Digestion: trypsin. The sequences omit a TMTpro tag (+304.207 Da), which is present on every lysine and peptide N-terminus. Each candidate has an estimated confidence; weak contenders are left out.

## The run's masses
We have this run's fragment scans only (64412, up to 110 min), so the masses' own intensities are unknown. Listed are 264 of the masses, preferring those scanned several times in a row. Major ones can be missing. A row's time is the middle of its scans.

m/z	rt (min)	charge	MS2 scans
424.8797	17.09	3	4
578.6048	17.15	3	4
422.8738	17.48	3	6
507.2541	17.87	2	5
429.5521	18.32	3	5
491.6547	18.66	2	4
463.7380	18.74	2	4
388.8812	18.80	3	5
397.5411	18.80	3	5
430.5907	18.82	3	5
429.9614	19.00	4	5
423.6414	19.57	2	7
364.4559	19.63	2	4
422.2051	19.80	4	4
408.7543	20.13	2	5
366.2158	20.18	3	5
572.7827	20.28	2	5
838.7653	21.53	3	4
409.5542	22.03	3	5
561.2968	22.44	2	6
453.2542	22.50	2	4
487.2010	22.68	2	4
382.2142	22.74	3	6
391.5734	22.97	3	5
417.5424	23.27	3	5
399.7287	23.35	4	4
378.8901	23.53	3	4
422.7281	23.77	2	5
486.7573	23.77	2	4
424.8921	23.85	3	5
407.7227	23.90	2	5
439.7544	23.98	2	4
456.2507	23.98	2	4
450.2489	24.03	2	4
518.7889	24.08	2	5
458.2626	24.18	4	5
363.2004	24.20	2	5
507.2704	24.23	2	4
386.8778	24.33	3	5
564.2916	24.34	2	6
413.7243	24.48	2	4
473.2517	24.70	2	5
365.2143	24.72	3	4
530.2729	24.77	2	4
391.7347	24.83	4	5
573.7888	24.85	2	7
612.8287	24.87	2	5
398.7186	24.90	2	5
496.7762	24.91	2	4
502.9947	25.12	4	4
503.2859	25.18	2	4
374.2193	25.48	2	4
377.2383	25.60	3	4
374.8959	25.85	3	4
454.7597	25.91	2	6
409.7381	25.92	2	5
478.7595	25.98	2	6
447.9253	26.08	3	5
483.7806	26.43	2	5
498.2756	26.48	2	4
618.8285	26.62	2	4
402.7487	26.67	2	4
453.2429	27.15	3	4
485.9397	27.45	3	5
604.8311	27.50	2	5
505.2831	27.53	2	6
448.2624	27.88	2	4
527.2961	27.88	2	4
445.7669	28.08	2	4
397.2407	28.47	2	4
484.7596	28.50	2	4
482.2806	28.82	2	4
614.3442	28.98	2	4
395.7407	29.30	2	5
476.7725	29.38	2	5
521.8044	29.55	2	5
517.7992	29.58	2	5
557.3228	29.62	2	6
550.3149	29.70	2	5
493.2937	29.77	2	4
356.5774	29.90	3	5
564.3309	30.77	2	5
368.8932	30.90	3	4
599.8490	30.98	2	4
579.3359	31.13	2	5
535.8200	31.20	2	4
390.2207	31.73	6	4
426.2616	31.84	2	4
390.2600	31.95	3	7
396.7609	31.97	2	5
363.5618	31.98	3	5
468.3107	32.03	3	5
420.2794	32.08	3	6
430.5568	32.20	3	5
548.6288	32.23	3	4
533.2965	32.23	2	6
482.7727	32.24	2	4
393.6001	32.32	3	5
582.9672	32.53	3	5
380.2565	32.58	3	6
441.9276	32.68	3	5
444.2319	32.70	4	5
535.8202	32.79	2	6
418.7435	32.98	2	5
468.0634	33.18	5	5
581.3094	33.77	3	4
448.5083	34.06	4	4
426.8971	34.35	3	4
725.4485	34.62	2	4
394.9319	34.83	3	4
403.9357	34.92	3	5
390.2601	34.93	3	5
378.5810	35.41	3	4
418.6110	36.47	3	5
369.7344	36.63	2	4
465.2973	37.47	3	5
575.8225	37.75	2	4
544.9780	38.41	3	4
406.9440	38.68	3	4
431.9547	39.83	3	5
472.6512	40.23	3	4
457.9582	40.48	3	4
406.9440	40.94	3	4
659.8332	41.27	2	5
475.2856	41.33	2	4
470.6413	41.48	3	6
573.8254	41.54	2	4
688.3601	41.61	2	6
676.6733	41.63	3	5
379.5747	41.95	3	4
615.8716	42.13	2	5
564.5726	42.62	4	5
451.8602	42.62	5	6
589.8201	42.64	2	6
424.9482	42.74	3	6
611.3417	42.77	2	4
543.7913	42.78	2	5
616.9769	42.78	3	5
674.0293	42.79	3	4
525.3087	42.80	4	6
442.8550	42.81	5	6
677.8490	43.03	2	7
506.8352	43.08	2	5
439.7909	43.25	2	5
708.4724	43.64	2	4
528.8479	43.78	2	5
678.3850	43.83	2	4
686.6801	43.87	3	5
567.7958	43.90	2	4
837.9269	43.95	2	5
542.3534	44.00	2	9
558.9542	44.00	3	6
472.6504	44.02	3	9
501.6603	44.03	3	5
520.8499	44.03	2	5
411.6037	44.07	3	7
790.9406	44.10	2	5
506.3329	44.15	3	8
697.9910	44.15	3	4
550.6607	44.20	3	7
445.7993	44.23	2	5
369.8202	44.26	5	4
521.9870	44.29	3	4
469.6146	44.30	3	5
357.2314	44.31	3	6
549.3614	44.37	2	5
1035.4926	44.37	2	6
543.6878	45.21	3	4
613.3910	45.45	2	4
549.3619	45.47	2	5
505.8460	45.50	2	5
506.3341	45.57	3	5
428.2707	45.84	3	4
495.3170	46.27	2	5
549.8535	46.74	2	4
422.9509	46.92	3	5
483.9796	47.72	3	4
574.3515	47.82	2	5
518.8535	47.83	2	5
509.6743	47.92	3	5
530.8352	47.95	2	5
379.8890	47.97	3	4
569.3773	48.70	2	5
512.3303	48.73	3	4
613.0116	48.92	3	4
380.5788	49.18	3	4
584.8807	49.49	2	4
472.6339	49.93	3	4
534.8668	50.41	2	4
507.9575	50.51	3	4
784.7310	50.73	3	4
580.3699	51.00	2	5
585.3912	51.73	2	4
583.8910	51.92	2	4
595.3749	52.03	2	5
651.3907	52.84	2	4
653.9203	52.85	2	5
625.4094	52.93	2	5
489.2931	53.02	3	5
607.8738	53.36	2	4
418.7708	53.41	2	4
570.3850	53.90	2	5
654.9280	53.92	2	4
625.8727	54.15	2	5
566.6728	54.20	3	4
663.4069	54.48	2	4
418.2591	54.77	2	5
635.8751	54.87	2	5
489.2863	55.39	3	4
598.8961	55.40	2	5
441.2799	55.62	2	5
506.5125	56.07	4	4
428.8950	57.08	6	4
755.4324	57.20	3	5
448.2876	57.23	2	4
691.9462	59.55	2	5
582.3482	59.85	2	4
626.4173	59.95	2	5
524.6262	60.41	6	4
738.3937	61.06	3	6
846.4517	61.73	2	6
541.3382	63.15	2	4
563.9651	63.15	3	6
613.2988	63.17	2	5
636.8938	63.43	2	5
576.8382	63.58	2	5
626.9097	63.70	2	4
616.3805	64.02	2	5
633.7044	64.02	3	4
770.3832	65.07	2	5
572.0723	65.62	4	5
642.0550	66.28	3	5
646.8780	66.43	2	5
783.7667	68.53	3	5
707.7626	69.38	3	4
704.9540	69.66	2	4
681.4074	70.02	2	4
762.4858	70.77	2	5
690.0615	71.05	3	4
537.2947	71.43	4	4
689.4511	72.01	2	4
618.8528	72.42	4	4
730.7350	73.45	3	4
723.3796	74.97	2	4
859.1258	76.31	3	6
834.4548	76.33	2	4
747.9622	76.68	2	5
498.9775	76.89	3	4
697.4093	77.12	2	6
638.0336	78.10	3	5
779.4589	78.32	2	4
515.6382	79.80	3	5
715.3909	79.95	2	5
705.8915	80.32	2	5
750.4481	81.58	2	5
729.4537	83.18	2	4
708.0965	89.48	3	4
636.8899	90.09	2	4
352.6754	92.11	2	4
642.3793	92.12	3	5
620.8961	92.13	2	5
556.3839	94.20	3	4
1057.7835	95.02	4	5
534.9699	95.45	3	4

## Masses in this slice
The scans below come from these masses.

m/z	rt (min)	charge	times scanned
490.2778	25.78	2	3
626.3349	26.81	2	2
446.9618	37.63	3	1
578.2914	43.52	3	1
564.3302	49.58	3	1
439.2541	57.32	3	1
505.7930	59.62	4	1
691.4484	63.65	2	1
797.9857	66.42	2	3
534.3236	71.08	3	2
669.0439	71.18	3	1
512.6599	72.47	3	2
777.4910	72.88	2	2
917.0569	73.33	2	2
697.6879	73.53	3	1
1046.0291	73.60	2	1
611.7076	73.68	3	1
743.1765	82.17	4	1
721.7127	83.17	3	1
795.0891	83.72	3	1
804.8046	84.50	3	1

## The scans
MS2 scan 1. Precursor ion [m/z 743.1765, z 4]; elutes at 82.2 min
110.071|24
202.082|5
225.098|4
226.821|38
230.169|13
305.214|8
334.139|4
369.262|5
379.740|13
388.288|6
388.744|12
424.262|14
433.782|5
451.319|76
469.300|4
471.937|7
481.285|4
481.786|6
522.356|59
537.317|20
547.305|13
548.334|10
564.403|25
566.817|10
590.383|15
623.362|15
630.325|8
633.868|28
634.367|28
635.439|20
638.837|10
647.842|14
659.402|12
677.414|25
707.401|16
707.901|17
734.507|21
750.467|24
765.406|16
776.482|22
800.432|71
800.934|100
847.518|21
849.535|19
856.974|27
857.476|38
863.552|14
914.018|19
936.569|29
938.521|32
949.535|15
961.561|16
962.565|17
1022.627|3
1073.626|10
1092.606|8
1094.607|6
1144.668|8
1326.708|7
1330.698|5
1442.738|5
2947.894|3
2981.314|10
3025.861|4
Best hit: KEASAGNFADLLAHSDGLIK - 99%
Annotation:
110.071  imm H
305.214  intact tag
334.139  int. FAD
369.262  b1++
433.782  b2++
451.319  y1
469.300  b3++
537.317  y7++
548.334  b5++
564.403  y2
633.868  b7++
634.367  b7++ iso1
707.401  b8++
707.901  b8++ iso1
734.507  y4
800.432  b10++
800.934  b10++ iso1
849.535  y5
856.974  b11++
857.476  b11++ iso1
936.569  y6
1073.626  y7
1144.668  y8
Probably co-isolated: TLASVANMNSALDIAK [z=3] - y2 522.356, b3 590.383, y3 635.439, b4 677.414, y4 750.467, b5 776.482, b6 847.518, y5 863.552, b7 961.561, b8 1092.606

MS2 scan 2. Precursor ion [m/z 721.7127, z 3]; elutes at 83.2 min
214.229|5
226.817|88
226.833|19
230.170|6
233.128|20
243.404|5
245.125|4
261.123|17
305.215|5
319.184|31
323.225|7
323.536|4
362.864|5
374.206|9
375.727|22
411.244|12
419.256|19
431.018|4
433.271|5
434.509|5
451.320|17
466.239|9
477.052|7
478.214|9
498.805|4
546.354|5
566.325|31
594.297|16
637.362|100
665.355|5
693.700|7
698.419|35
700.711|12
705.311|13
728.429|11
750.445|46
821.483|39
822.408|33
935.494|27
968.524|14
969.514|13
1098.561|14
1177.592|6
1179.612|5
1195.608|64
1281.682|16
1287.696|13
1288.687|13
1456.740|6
Best hit: NFALAM[+15.9949]PYLVEQGFSR - 99%
Annotation:
233.128  int. PY-CO
245.125  y2-NH3
261.123  int. PY
305.215  intact tag
374.206  int. PYL
419.256  b1
466.239  y4
566.325  b2
594.297  y5
637.362  b3
750.445  b4
821.483  b5
822.408  y7
935.494  y8
968.524  b6
1098.561  y9
1177.592  y10-H2O
1195.608  y10

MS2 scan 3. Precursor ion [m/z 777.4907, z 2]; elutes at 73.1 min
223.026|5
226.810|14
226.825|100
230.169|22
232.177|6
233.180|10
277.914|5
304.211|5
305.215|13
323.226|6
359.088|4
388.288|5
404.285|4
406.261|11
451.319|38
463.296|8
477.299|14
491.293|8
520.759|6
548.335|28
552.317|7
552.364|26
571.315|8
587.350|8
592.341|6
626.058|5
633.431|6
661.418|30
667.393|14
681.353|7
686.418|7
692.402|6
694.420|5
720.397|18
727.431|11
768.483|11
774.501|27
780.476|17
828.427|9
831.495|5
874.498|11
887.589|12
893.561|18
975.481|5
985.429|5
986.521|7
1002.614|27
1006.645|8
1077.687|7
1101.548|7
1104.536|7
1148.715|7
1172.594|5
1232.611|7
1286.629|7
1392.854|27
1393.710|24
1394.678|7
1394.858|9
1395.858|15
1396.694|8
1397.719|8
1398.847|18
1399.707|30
Best hit: TAAILLDTK - 99%
Annotation:
305.215  intact tag
406.261  b1
451.319  y1
477.299  b2
548.335  b3
552.364  y2
661.418  b4
667.393  y3
768.483  p-H2O++
774.501  b5
780.476  y4
887.589  b6
893.561  y5
1002.614  b7
1006.645  y6
1077.687  y7
1148.715  y8
Probably co-isolated: GSMTFFEK [z=2] - b4 681.353, y3 727.431, b5 828.427, y4 874.498, b7 1104.536

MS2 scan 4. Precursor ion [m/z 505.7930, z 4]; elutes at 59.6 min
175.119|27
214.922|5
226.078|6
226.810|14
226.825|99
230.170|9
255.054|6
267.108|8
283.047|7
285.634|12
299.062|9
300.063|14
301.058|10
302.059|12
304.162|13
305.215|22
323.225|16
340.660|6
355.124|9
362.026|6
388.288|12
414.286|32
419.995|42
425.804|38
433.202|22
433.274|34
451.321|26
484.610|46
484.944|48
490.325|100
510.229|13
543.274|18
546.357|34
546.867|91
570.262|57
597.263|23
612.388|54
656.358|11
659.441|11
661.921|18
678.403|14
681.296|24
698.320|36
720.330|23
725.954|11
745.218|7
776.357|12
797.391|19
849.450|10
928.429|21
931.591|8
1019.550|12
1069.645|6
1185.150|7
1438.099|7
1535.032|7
Best hit: LKELMVQHEER - 99%
Annotation:
175.119  y1
267.108  int. HE
285.634  y4++
304.162  y2
305.215  intact tag
340.660  y5-H2O++
425.804  b2++
433.202  y3
490.325  b3++
546.867  b4++
570.262  y4
612.388  b5++
661.921  b6++
681.296  y5-NH3
698.320  y5
725.954  b7++
797.391  y6
928.429  y7

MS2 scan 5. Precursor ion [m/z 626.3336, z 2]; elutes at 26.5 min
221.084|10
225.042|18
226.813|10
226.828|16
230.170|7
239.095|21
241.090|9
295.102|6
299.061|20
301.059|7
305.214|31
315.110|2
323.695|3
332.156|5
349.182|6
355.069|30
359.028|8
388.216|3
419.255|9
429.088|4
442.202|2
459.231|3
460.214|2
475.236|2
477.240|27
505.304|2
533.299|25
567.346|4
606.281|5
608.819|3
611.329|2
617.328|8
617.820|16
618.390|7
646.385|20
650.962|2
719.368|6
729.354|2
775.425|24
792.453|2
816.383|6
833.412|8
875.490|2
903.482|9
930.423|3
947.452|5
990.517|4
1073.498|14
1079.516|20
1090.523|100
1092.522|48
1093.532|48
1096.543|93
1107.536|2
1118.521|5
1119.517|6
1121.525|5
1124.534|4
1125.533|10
Best hit: NNIEQSSR - 99%
Annotation:
305.214  intact tag
332.156  y3-NH3
349.182  y3
419.255  b1
459.231  y4-H2O
460.214  y4-NH3
477.240  y4
505.304  a2
533.299  b2
606.281  y5
617.328  p-H2O++
617.820  p-NH3++
618.390  a3
646.385  b3
719.368  y6
775.425  b4
816.383  y7-NH3
833.412  y7
875.490  a5
903.482  b5
990.517  b6

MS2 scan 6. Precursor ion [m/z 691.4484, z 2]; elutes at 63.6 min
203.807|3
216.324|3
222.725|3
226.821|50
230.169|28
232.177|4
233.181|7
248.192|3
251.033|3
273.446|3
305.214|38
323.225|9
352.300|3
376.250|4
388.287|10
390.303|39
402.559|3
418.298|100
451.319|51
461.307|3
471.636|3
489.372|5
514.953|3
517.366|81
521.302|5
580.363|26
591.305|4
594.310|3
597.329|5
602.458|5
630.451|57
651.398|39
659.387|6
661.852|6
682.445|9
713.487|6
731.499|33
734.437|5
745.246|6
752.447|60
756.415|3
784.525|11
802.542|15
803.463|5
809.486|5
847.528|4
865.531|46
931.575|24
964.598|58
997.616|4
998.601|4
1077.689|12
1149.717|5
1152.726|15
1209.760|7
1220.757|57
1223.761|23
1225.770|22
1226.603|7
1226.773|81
Best hit: IVITAEK - 99%
Annotation:
305.214  intact tag
390.303  a1
418.298  b1
451.319  y1
489.372  a2
517.366  b2
580.363  y2
602.458  a3
630.451  b3
651.398  y3
682.445  p-H2O++
713.487  b4-H2O
731.499  b4
734.437  y4-H2O
752.447  y4
784.525  b5-H2O
802.542  b5
847.528  y5-H2O
865.531  y5
931.575  b6
964.598  y6

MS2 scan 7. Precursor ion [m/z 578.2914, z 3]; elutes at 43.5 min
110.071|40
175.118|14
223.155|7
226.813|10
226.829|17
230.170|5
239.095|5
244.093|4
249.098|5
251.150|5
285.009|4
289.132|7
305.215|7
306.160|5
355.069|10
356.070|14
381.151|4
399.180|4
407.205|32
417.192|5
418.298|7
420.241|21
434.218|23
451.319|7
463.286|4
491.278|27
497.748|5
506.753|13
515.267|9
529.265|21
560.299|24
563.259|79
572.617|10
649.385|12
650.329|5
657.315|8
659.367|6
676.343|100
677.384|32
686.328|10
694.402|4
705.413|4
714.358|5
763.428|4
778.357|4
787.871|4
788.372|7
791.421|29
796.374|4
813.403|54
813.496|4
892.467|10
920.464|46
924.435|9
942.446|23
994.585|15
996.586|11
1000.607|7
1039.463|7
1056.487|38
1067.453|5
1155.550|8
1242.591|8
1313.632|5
Best hit: DASVNEHIEQMR - 99%
Annotation:
110.071  imm H
175.118  y1
223.155  int. HI-CO
244.093  int. NE
251.150  int. HI
289.132  y2-NH3
305.215  intact tag
306.160  y2
381.151  int. NEH
407.205  y6++
417.192  y3-NH3
420.241  b1
434.218  y3
463.286  a2
491.278  b2
529.265  b7++
560.299  b3-H2O
563.259  y4
572.617  p-NH3+++
649.385  a4
650.329  b9++
657.315  y11++
659.367  b4-H2O
676.343  y5
677.384  b4
714.358  b10++
763.428  a5
791.421  b5
796.374  y6-NH3
813.403  y6
892.467  a6
920.464  b6
924.435  y7-H2O
942.446  y7
1039.463  y8-NH3
1056.487  y8
1155.550  y9
1242.591  y10
1313.632  y11

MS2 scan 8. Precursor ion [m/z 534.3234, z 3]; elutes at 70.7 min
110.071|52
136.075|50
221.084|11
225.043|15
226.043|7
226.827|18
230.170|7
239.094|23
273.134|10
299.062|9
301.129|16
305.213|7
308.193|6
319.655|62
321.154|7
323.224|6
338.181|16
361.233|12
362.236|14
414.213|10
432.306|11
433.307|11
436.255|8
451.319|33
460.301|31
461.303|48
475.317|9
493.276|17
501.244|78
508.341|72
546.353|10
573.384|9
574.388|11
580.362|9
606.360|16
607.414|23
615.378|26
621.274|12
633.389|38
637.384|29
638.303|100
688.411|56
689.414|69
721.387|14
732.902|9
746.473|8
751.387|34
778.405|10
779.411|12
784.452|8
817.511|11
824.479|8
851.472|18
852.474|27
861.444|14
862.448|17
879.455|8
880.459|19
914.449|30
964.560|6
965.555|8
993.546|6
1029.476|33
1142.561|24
Best hit: AVASIAFGEK - 90%
Annotation:
305.213  intact tag
433.307  y1-H2O
451.319  y1
475.317  b2
546.353  b3
580.362  y2
615.378  b4-H2O
633.389  b4
637.384  y3
746.473  b5
784.452  y4
817.511  b6
Probably co-isolated: GVIDYLHYYR [z=3] - y2 338.181, b2 461.303, y3 501.244, b3 574.388, y4 638.303, b4 689.414, y5 751.387, b5 852.474, y6 914.449, y7 1029.476, y8 1142.561

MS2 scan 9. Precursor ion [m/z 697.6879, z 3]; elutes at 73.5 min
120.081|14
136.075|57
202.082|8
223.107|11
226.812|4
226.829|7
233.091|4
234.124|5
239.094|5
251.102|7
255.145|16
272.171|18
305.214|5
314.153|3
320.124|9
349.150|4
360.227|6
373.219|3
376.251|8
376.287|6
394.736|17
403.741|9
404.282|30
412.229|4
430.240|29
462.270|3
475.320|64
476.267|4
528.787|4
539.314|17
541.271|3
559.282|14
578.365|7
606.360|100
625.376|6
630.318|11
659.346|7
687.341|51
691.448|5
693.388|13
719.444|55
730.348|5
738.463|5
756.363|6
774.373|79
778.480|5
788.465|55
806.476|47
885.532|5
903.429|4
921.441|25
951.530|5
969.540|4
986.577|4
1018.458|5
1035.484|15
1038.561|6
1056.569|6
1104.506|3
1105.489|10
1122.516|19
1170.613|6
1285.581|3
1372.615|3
Best hit: VAMLSYSNFSGAEGTPR - 99%
Annotation:
120.081  imm F
136.075  imm Y
202.082  int. SN
223.107  int. SY-CO
233.091  int. SY-H2O
251.102  int. SY
255.145  y2-NH3
272.171  y2
305.214  intact tag
349.150  int. SNF
373.219  y3
376.287  a1
404.282  b1
412.229  y4-H2O
430.240  y4
475.320  b2
541.271  y5-H2O
559.282  y5
578.365  a3
606.360  b3
630.318  y6
687.341  y7
691.448  a4
719.444  b4
756.363  y8-H2O
774.373  y8
778.480  a5
788.465  b5-H2O
806.476  b5
903.429  y9-H2O
921.441  y9
951.530  b6-H2O
969.540  b6
1018.458  y10-NH3
1035.484  y10
1038.561  b7-H2O
1056.569  b7
1104.506  y11-H2O
1105.489  y11-NH3
1122.516  y11
1170.613  b8
1285.581  y12
1372.615  y13

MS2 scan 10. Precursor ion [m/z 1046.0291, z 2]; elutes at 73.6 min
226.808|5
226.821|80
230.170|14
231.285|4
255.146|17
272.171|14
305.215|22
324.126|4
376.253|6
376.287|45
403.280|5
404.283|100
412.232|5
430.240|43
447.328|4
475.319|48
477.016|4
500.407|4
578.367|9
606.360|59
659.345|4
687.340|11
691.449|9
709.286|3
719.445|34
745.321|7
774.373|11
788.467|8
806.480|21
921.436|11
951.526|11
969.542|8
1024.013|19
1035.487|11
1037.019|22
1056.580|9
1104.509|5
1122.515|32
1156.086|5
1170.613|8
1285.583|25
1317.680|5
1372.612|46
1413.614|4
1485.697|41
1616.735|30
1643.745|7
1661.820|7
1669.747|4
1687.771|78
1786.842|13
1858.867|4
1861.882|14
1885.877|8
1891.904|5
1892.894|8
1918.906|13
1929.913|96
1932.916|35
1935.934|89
The same neutral mass as scan 9, at another charge and at about the same time. Recurring here: that scan's y4, y7, y8, y9, y10, y11, y12 and y13.
Best hit: VAMLSYSNFSGAEGTPR - 99%
Annotation:
255.146  y2-NH3
272.171  y2
305.215  intact tag
376.287  a1
404.283  b1
412.232  y4-H2O
430.240  y4
447.328  a2
475.319  b2
578.367  a3
606.360  b3
687.340  y7
691.449  a4
719.445  b4
774.373  y8
788.467  b5-H2O
806.480  b5
921.436  y9
951.526  b6-H2O
969.542  b6
1035.487  y10
1037.019  p-H2O++
1056.580  b7
1104.509  y11-H2O
1122.515  y11
1170.613  b8
1285.583  y12
1317.680  b9
1372.612  y13
1485.697  y14
1616.735  y15
1661.820  b13
1669.747  y16-H2O
1687.771  y16

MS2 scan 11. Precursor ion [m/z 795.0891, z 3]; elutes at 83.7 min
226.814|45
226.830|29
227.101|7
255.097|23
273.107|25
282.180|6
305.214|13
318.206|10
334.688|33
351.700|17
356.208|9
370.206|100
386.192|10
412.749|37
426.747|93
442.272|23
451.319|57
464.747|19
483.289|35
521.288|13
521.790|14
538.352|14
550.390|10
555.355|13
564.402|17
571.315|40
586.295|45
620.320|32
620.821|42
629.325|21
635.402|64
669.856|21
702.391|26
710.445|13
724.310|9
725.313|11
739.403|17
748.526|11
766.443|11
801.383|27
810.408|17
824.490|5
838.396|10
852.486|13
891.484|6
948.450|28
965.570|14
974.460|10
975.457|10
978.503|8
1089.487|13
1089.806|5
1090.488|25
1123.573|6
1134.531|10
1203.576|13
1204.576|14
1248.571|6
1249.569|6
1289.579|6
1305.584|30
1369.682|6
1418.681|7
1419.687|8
Best hit: HEPALLIGNWFSQPENAR - 99%
Annotation:
282.180  int. PAL
305.214  intact tag
334.688  b3++
370.206  b4++
426.747  b5++
442.272  b1
483.289  b6++
571.315  b2
586.295  y5
739.403  b4
801.383  y7
824.490  a5
852.486  b5
948.450  y8
965.570  b6
1134.531  y9
1248.571  y10
1249.569  y10 iso1
1305.584  y11
1418.681  y12
1419.687  y12 iso1

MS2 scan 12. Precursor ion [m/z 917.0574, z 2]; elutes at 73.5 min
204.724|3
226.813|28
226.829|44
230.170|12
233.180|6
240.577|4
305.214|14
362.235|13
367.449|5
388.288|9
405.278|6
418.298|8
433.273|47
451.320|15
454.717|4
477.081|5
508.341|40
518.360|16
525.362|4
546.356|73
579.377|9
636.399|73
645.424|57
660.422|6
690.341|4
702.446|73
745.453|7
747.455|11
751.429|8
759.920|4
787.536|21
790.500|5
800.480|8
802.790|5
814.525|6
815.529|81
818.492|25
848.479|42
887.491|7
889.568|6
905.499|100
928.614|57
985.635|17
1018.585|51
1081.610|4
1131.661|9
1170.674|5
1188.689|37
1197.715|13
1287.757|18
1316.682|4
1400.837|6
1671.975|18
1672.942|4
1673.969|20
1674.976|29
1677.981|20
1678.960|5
Best hit: GAIVGIIGPN[+0.9840]GAGK - 99%
Annotation:
305.214  intact tag
362.235  b1
405.278  a2
433.273  b2
451.320  y1
508.341  y2
518.360  a3
546.356  b3
579.377  y3
636.399  y4
645.424  b4
702.446  b5
751.429  y5
787.536  a6
815.529  b6
848.479  y6
905.499  y7
928.614  b7
985.635  b8
1018.585  y8
1131.661  y9
1188.689  y10
1197.715  b10
1287.757  y11
1400.837  y12

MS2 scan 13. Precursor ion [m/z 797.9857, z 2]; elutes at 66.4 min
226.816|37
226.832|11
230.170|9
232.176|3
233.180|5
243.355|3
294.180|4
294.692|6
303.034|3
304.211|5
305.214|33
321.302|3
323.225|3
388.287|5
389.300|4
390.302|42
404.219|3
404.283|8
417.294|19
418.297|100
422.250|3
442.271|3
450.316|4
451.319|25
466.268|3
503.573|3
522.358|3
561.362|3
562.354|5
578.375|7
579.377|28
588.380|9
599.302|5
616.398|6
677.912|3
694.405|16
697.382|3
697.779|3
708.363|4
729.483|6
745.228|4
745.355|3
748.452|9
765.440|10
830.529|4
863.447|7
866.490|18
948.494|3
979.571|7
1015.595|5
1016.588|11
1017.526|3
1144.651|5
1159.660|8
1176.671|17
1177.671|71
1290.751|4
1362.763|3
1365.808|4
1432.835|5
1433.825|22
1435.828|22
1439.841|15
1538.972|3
Best hit: LPTLTADQK - 99%
Annotation:
305.214  intact tag
390.302  a1
418.297  b1
451.319  y1
561.362  y2-H2O
562.354  y2-NH3
579.377  y2
599.302  int. PTLTAD
616.398  b3
694.405  y3
729.483  b4
765.440  y4
830.529  b5
866.490  y5
979.571  y6
1016.588  b7
1144.651  b8
1159.660  y8-H2O
1177.671  y8

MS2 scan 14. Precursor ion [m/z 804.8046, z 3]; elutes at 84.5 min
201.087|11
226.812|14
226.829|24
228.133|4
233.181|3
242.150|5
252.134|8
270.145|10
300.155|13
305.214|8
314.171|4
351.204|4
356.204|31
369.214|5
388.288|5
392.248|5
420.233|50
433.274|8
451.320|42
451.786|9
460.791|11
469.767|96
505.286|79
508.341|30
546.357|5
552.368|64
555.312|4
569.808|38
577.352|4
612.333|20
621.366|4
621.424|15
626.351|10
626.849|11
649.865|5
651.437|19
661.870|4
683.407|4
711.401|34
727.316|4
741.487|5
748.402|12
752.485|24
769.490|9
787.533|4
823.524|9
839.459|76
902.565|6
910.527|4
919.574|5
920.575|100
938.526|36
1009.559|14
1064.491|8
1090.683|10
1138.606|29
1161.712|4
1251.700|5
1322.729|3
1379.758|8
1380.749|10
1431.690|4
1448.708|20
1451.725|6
Best hit: SYGVQVAELAGLPATVTK - 99%
Annotation:
201.087  int. AE
228.133  int. VQ
242.150  int. LAG
252.134  int. PAT-H2O
270.145  int. PAT
300.155  int. VAE
305.214  intact tag
314.171  int. AEL
369.214  int. PATV
392.248  b1
451.320  y1
451.786  y6-H2O++
460.791  y6++
552.368  y2
555.312  b2
612.333  b3
651.437  y3
683.407  a4
711.401  b4
752.485  y4
823.524  y5
839.459  b5
902.565  y6-H2O
910.527  a6
920.575  y6
938.526  b6
1009.559  b7
1090.683  y8
1138.606  b8
1161.712  y9
1251.700  b9
1322.729  b10
1379.758  b11
1380.749  b11 iso1

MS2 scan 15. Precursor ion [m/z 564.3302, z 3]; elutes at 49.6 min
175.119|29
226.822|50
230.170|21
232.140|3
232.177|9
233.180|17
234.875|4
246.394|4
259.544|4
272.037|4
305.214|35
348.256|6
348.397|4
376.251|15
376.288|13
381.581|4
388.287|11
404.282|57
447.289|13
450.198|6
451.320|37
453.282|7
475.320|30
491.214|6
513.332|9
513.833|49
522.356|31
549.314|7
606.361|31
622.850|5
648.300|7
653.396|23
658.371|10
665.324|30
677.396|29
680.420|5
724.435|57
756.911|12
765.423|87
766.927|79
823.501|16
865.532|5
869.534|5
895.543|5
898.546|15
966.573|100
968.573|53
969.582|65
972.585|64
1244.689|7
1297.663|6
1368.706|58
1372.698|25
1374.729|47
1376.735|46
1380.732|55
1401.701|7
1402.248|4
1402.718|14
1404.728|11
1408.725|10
Best hit: AAFKPTYER - 90%
Annotation:
175.119  y1
305.214  intact tag
348.256  a1
376.251  b1
447.289  b2
450.198  y3-NH3
513.833  b4++
549.314  y6++
622.850  y7++
648.300  y5-NH3
658.371  y8++
665.324  y5
1244.689  y7

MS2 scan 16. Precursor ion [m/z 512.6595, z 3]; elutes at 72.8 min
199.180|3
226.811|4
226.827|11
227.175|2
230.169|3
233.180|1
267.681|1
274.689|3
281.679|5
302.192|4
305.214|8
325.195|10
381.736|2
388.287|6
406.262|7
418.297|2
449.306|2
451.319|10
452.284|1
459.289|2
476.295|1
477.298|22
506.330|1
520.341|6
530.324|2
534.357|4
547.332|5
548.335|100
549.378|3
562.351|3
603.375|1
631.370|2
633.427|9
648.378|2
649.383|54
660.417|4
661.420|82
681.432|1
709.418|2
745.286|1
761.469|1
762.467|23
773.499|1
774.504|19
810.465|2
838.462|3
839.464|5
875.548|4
Relative to scan 3, this peptide measures about 18.01 Da lighter. Shared peaks include that scan's b1, b2, b3, b4, b5 and y1. Shifted by that mass: scan 3's y2 to 534.357, y3 to 649.383, y4 to 762.467, y5 to 875.548.
Best hit: TAAILLDT[-18.0106]K - 85%
Annotation:
199.180  int. IL-CO
227.175  int. IL
267.681  y2++
305.214  intact tag
325.195  y3++
381.736  y4++
406.262  b1
449.306  a2
451.319  y1
459.289  b2-H2O
477.298  b2
520.341  a3
530.324  b3-H2O
534.357  y2
548.335  b3
631.370  y3-H2O
633.427  a4
649.383  y3
661.420  b4
762.467  y4
774.504  b5
875.548  y5

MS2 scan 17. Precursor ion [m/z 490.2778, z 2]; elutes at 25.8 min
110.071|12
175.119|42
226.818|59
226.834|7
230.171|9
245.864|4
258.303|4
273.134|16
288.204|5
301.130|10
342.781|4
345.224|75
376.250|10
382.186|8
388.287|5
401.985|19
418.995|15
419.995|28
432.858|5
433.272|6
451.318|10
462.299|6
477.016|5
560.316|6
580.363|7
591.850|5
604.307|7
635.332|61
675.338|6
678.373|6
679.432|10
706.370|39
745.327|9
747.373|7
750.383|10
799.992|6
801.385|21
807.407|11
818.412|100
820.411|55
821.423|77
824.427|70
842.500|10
Best hit: AGSDAVR - 85%
Annotation:
175.119  y1
345.224  y3
376.250  b1
433.272  b2
604.307  y6
635.332  b4
678.373  a5
706.370  b5

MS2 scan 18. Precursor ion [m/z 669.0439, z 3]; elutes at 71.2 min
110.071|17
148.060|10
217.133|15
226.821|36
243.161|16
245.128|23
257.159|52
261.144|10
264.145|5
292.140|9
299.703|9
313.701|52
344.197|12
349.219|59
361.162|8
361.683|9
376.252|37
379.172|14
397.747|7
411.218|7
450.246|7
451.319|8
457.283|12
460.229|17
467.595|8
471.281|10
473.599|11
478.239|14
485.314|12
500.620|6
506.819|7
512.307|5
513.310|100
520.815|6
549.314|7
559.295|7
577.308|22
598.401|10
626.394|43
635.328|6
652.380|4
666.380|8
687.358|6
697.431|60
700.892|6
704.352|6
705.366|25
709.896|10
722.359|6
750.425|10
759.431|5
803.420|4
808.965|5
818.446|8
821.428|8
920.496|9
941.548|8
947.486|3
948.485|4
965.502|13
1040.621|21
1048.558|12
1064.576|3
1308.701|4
Best hit: AHLAPFVPGHSVVQIE - 99%
Annotation:
110.071  imm H
148.060  y1
217.133  int. PF-CO
245.128  int. PF
257.159  b2++
261.144  y2
292.140  int. PGH
313.701  b3++
344.197  int. PFV
349.219  b4++
376.252  b1
379.172  int. PGHS
397.747  b5++
471.281  b6++
478.239  int. PGHSV
485.314  a2
513.310  b2
520.815  b7++
577.308  int. PGHSVV
598.401  a3
626.394  b3
635.328  int. PFVPGH
666.380  b10++
697.431  b4
700.892  b11-H2O++
709.896  b11++
750.425  b12-H2O++
759.431  b12++
808.965  b13++
941.548  b6
947.486  y9-H2O
948.485  y9-NH3
965.502  y9
1040.621  b7
1064.576  y10
1308.701  y12

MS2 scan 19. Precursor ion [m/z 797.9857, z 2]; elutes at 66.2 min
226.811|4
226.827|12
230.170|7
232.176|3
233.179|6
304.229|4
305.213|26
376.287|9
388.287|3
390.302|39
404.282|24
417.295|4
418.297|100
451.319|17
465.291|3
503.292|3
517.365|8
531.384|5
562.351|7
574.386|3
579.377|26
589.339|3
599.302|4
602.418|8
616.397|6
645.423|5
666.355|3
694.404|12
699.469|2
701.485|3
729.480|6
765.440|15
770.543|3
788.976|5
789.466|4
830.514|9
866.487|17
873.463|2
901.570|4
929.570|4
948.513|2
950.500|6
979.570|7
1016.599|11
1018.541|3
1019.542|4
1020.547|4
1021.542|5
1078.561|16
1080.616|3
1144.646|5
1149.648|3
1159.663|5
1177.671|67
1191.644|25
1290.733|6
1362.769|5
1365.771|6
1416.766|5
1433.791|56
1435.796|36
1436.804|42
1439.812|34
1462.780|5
Same precursor as scan 13 and at about the same time. Recurring here: that scan's b8, y1, y2, y3, y4, y5, y6 and y8.
Best hit: LPTLTADQK - 99%
Annotation:
305.213  intact tag
390.302  a1
418.297  b1
451.319  y1
562.351  y2-NH3
579.377  y2
589.339  y8++
599.302  int. PTLTAD
616.397  b3
694.404  y3
701.485  a4
729.480  b4
765.440  y4
788.976  p-H2O++
789.466  p-NH3++
866.487  y5
901.570  b6
979.570  y6
1016.599  b7
1080.616  y7
1144.646  b8
1159.663  y8-H2O
1177.671  y8
Probably co-isolated: VIGAGQVYGLSAR [z=2] - y5 503.292, b2 517.365, b3 574.386, b4 645.423, y6 666.355, b7 929.570, y9 950.500, y10 1021.542, y11 1078.561, b9 1149.648, y12 1191.644

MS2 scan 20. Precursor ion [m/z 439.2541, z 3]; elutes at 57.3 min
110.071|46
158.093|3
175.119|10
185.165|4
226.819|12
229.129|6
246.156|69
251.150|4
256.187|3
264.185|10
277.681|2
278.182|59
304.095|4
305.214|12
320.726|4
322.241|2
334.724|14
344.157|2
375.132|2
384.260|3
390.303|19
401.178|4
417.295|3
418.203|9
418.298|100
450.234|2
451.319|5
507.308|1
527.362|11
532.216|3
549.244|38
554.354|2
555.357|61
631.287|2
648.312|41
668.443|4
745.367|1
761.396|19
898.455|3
Best hit: IHLVMGDAR - 99%
Annotation:
110.071  imm H
158.093  y1-NH3
175.119  y1
229.129  y2-NH3
246.156  y2
251.150  int. HL
278.182  b2++
304.095  int. MGD
305.214  intact tag
334.724  b3++
344.157  y3-NH3
375.132  int. MGDA
384.260  b4++
390.303  a1
401.178  y4-NH3
418.203  y4
418.298  b1
527.362  a2
532.216  y5-NH3
549.244  y5
555.357  b2
631.287  y6-NH3
648.312  y6
668.443  b3
761.396  y7
898.455  y8

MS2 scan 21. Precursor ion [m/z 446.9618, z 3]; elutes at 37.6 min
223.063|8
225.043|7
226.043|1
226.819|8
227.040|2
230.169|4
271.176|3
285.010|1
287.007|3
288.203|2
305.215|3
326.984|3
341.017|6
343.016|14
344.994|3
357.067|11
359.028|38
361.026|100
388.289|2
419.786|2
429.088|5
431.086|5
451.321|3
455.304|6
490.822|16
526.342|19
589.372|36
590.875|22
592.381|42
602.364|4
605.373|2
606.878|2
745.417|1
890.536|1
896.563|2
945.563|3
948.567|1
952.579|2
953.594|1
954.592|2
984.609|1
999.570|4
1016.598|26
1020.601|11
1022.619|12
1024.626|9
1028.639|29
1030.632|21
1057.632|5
Best hit: KTAAAIR - 90%
Annotation:
271.176  y2-NH3
288.203  y2
305.215  intact tag
419.786  b2++
455.304  b3++
490.822  b4++
526.342  b5++
602.364  y6

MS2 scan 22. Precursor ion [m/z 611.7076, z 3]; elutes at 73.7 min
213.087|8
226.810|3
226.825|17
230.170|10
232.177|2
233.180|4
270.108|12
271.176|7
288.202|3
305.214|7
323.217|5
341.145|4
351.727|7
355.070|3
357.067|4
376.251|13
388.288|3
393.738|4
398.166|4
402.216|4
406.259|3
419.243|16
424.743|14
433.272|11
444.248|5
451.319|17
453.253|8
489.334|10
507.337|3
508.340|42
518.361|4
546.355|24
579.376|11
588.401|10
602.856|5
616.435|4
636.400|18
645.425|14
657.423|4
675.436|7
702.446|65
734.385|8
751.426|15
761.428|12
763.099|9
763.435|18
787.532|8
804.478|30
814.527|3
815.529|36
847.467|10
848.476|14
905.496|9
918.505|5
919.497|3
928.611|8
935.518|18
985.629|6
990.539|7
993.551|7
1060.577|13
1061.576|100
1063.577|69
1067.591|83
The same neutral mass as scan 12, at another charge and at about the same time. Recurring here: scan 12's b8, y1, y2, y3, y4, y5, y6 and y7.
Best hit: GAIVGIIGPN[+0.9840]GAGK - 98%
Annotation:
270.108  int. GPN[+0.9840]
305.214  intact tag
341.145  int. PN[+0.9840]GA
398.166  int. PN[+0.9840]GAG
424.743  y6++
433.272  b2
451.319  y1
453.253  y7++
508.340  y2
518.361  a3
546.355  b3
579.376  y3
636.400  y4
645.425  b4
702.446  b5
751.426  y5
787.532  a6
815.529  b6
848.476  y6
905.496  y7
928.611  b7
985.629  b8

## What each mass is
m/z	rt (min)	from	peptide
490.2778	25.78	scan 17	AGSDAVR
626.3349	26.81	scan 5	NNIEQSSR
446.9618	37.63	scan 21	KTAAAIR
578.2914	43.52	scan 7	DASVNEHIEQMR
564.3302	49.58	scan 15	AAFKPTYER
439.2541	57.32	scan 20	IHLVMGDAR
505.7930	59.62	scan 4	LKELMVQHEER
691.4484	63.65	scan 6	IVITAEK
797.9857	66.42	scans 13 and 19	LPTLTADQK
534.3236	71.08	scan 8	AVASIAFGEK
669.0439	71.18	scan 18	AHLAPFVPGHSVVQIE
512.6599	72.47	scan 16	TAAILLDT[-18.0106]K
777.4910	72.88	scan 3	TAAILLDTK
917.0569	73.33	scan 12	GAIVGIIGPN[+0.9840]GAGK
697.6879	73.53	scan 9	VAMLSYSNFSGAEGTPR
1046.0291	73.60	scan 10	VAMLSYSNFSGAEGTPR
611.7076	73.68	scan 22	GAIVGIIGPN[+0.9840]GAGK
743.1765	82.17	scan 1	KEASAGNFADLLAHSDGLIK
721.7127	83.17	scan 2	NFALAM[+15.9949]PYLVEQGFSR
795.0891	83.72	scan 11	HEPALLIGNWFSQPENAR
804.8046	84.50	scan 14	SYGVQVAELAGLPATVTK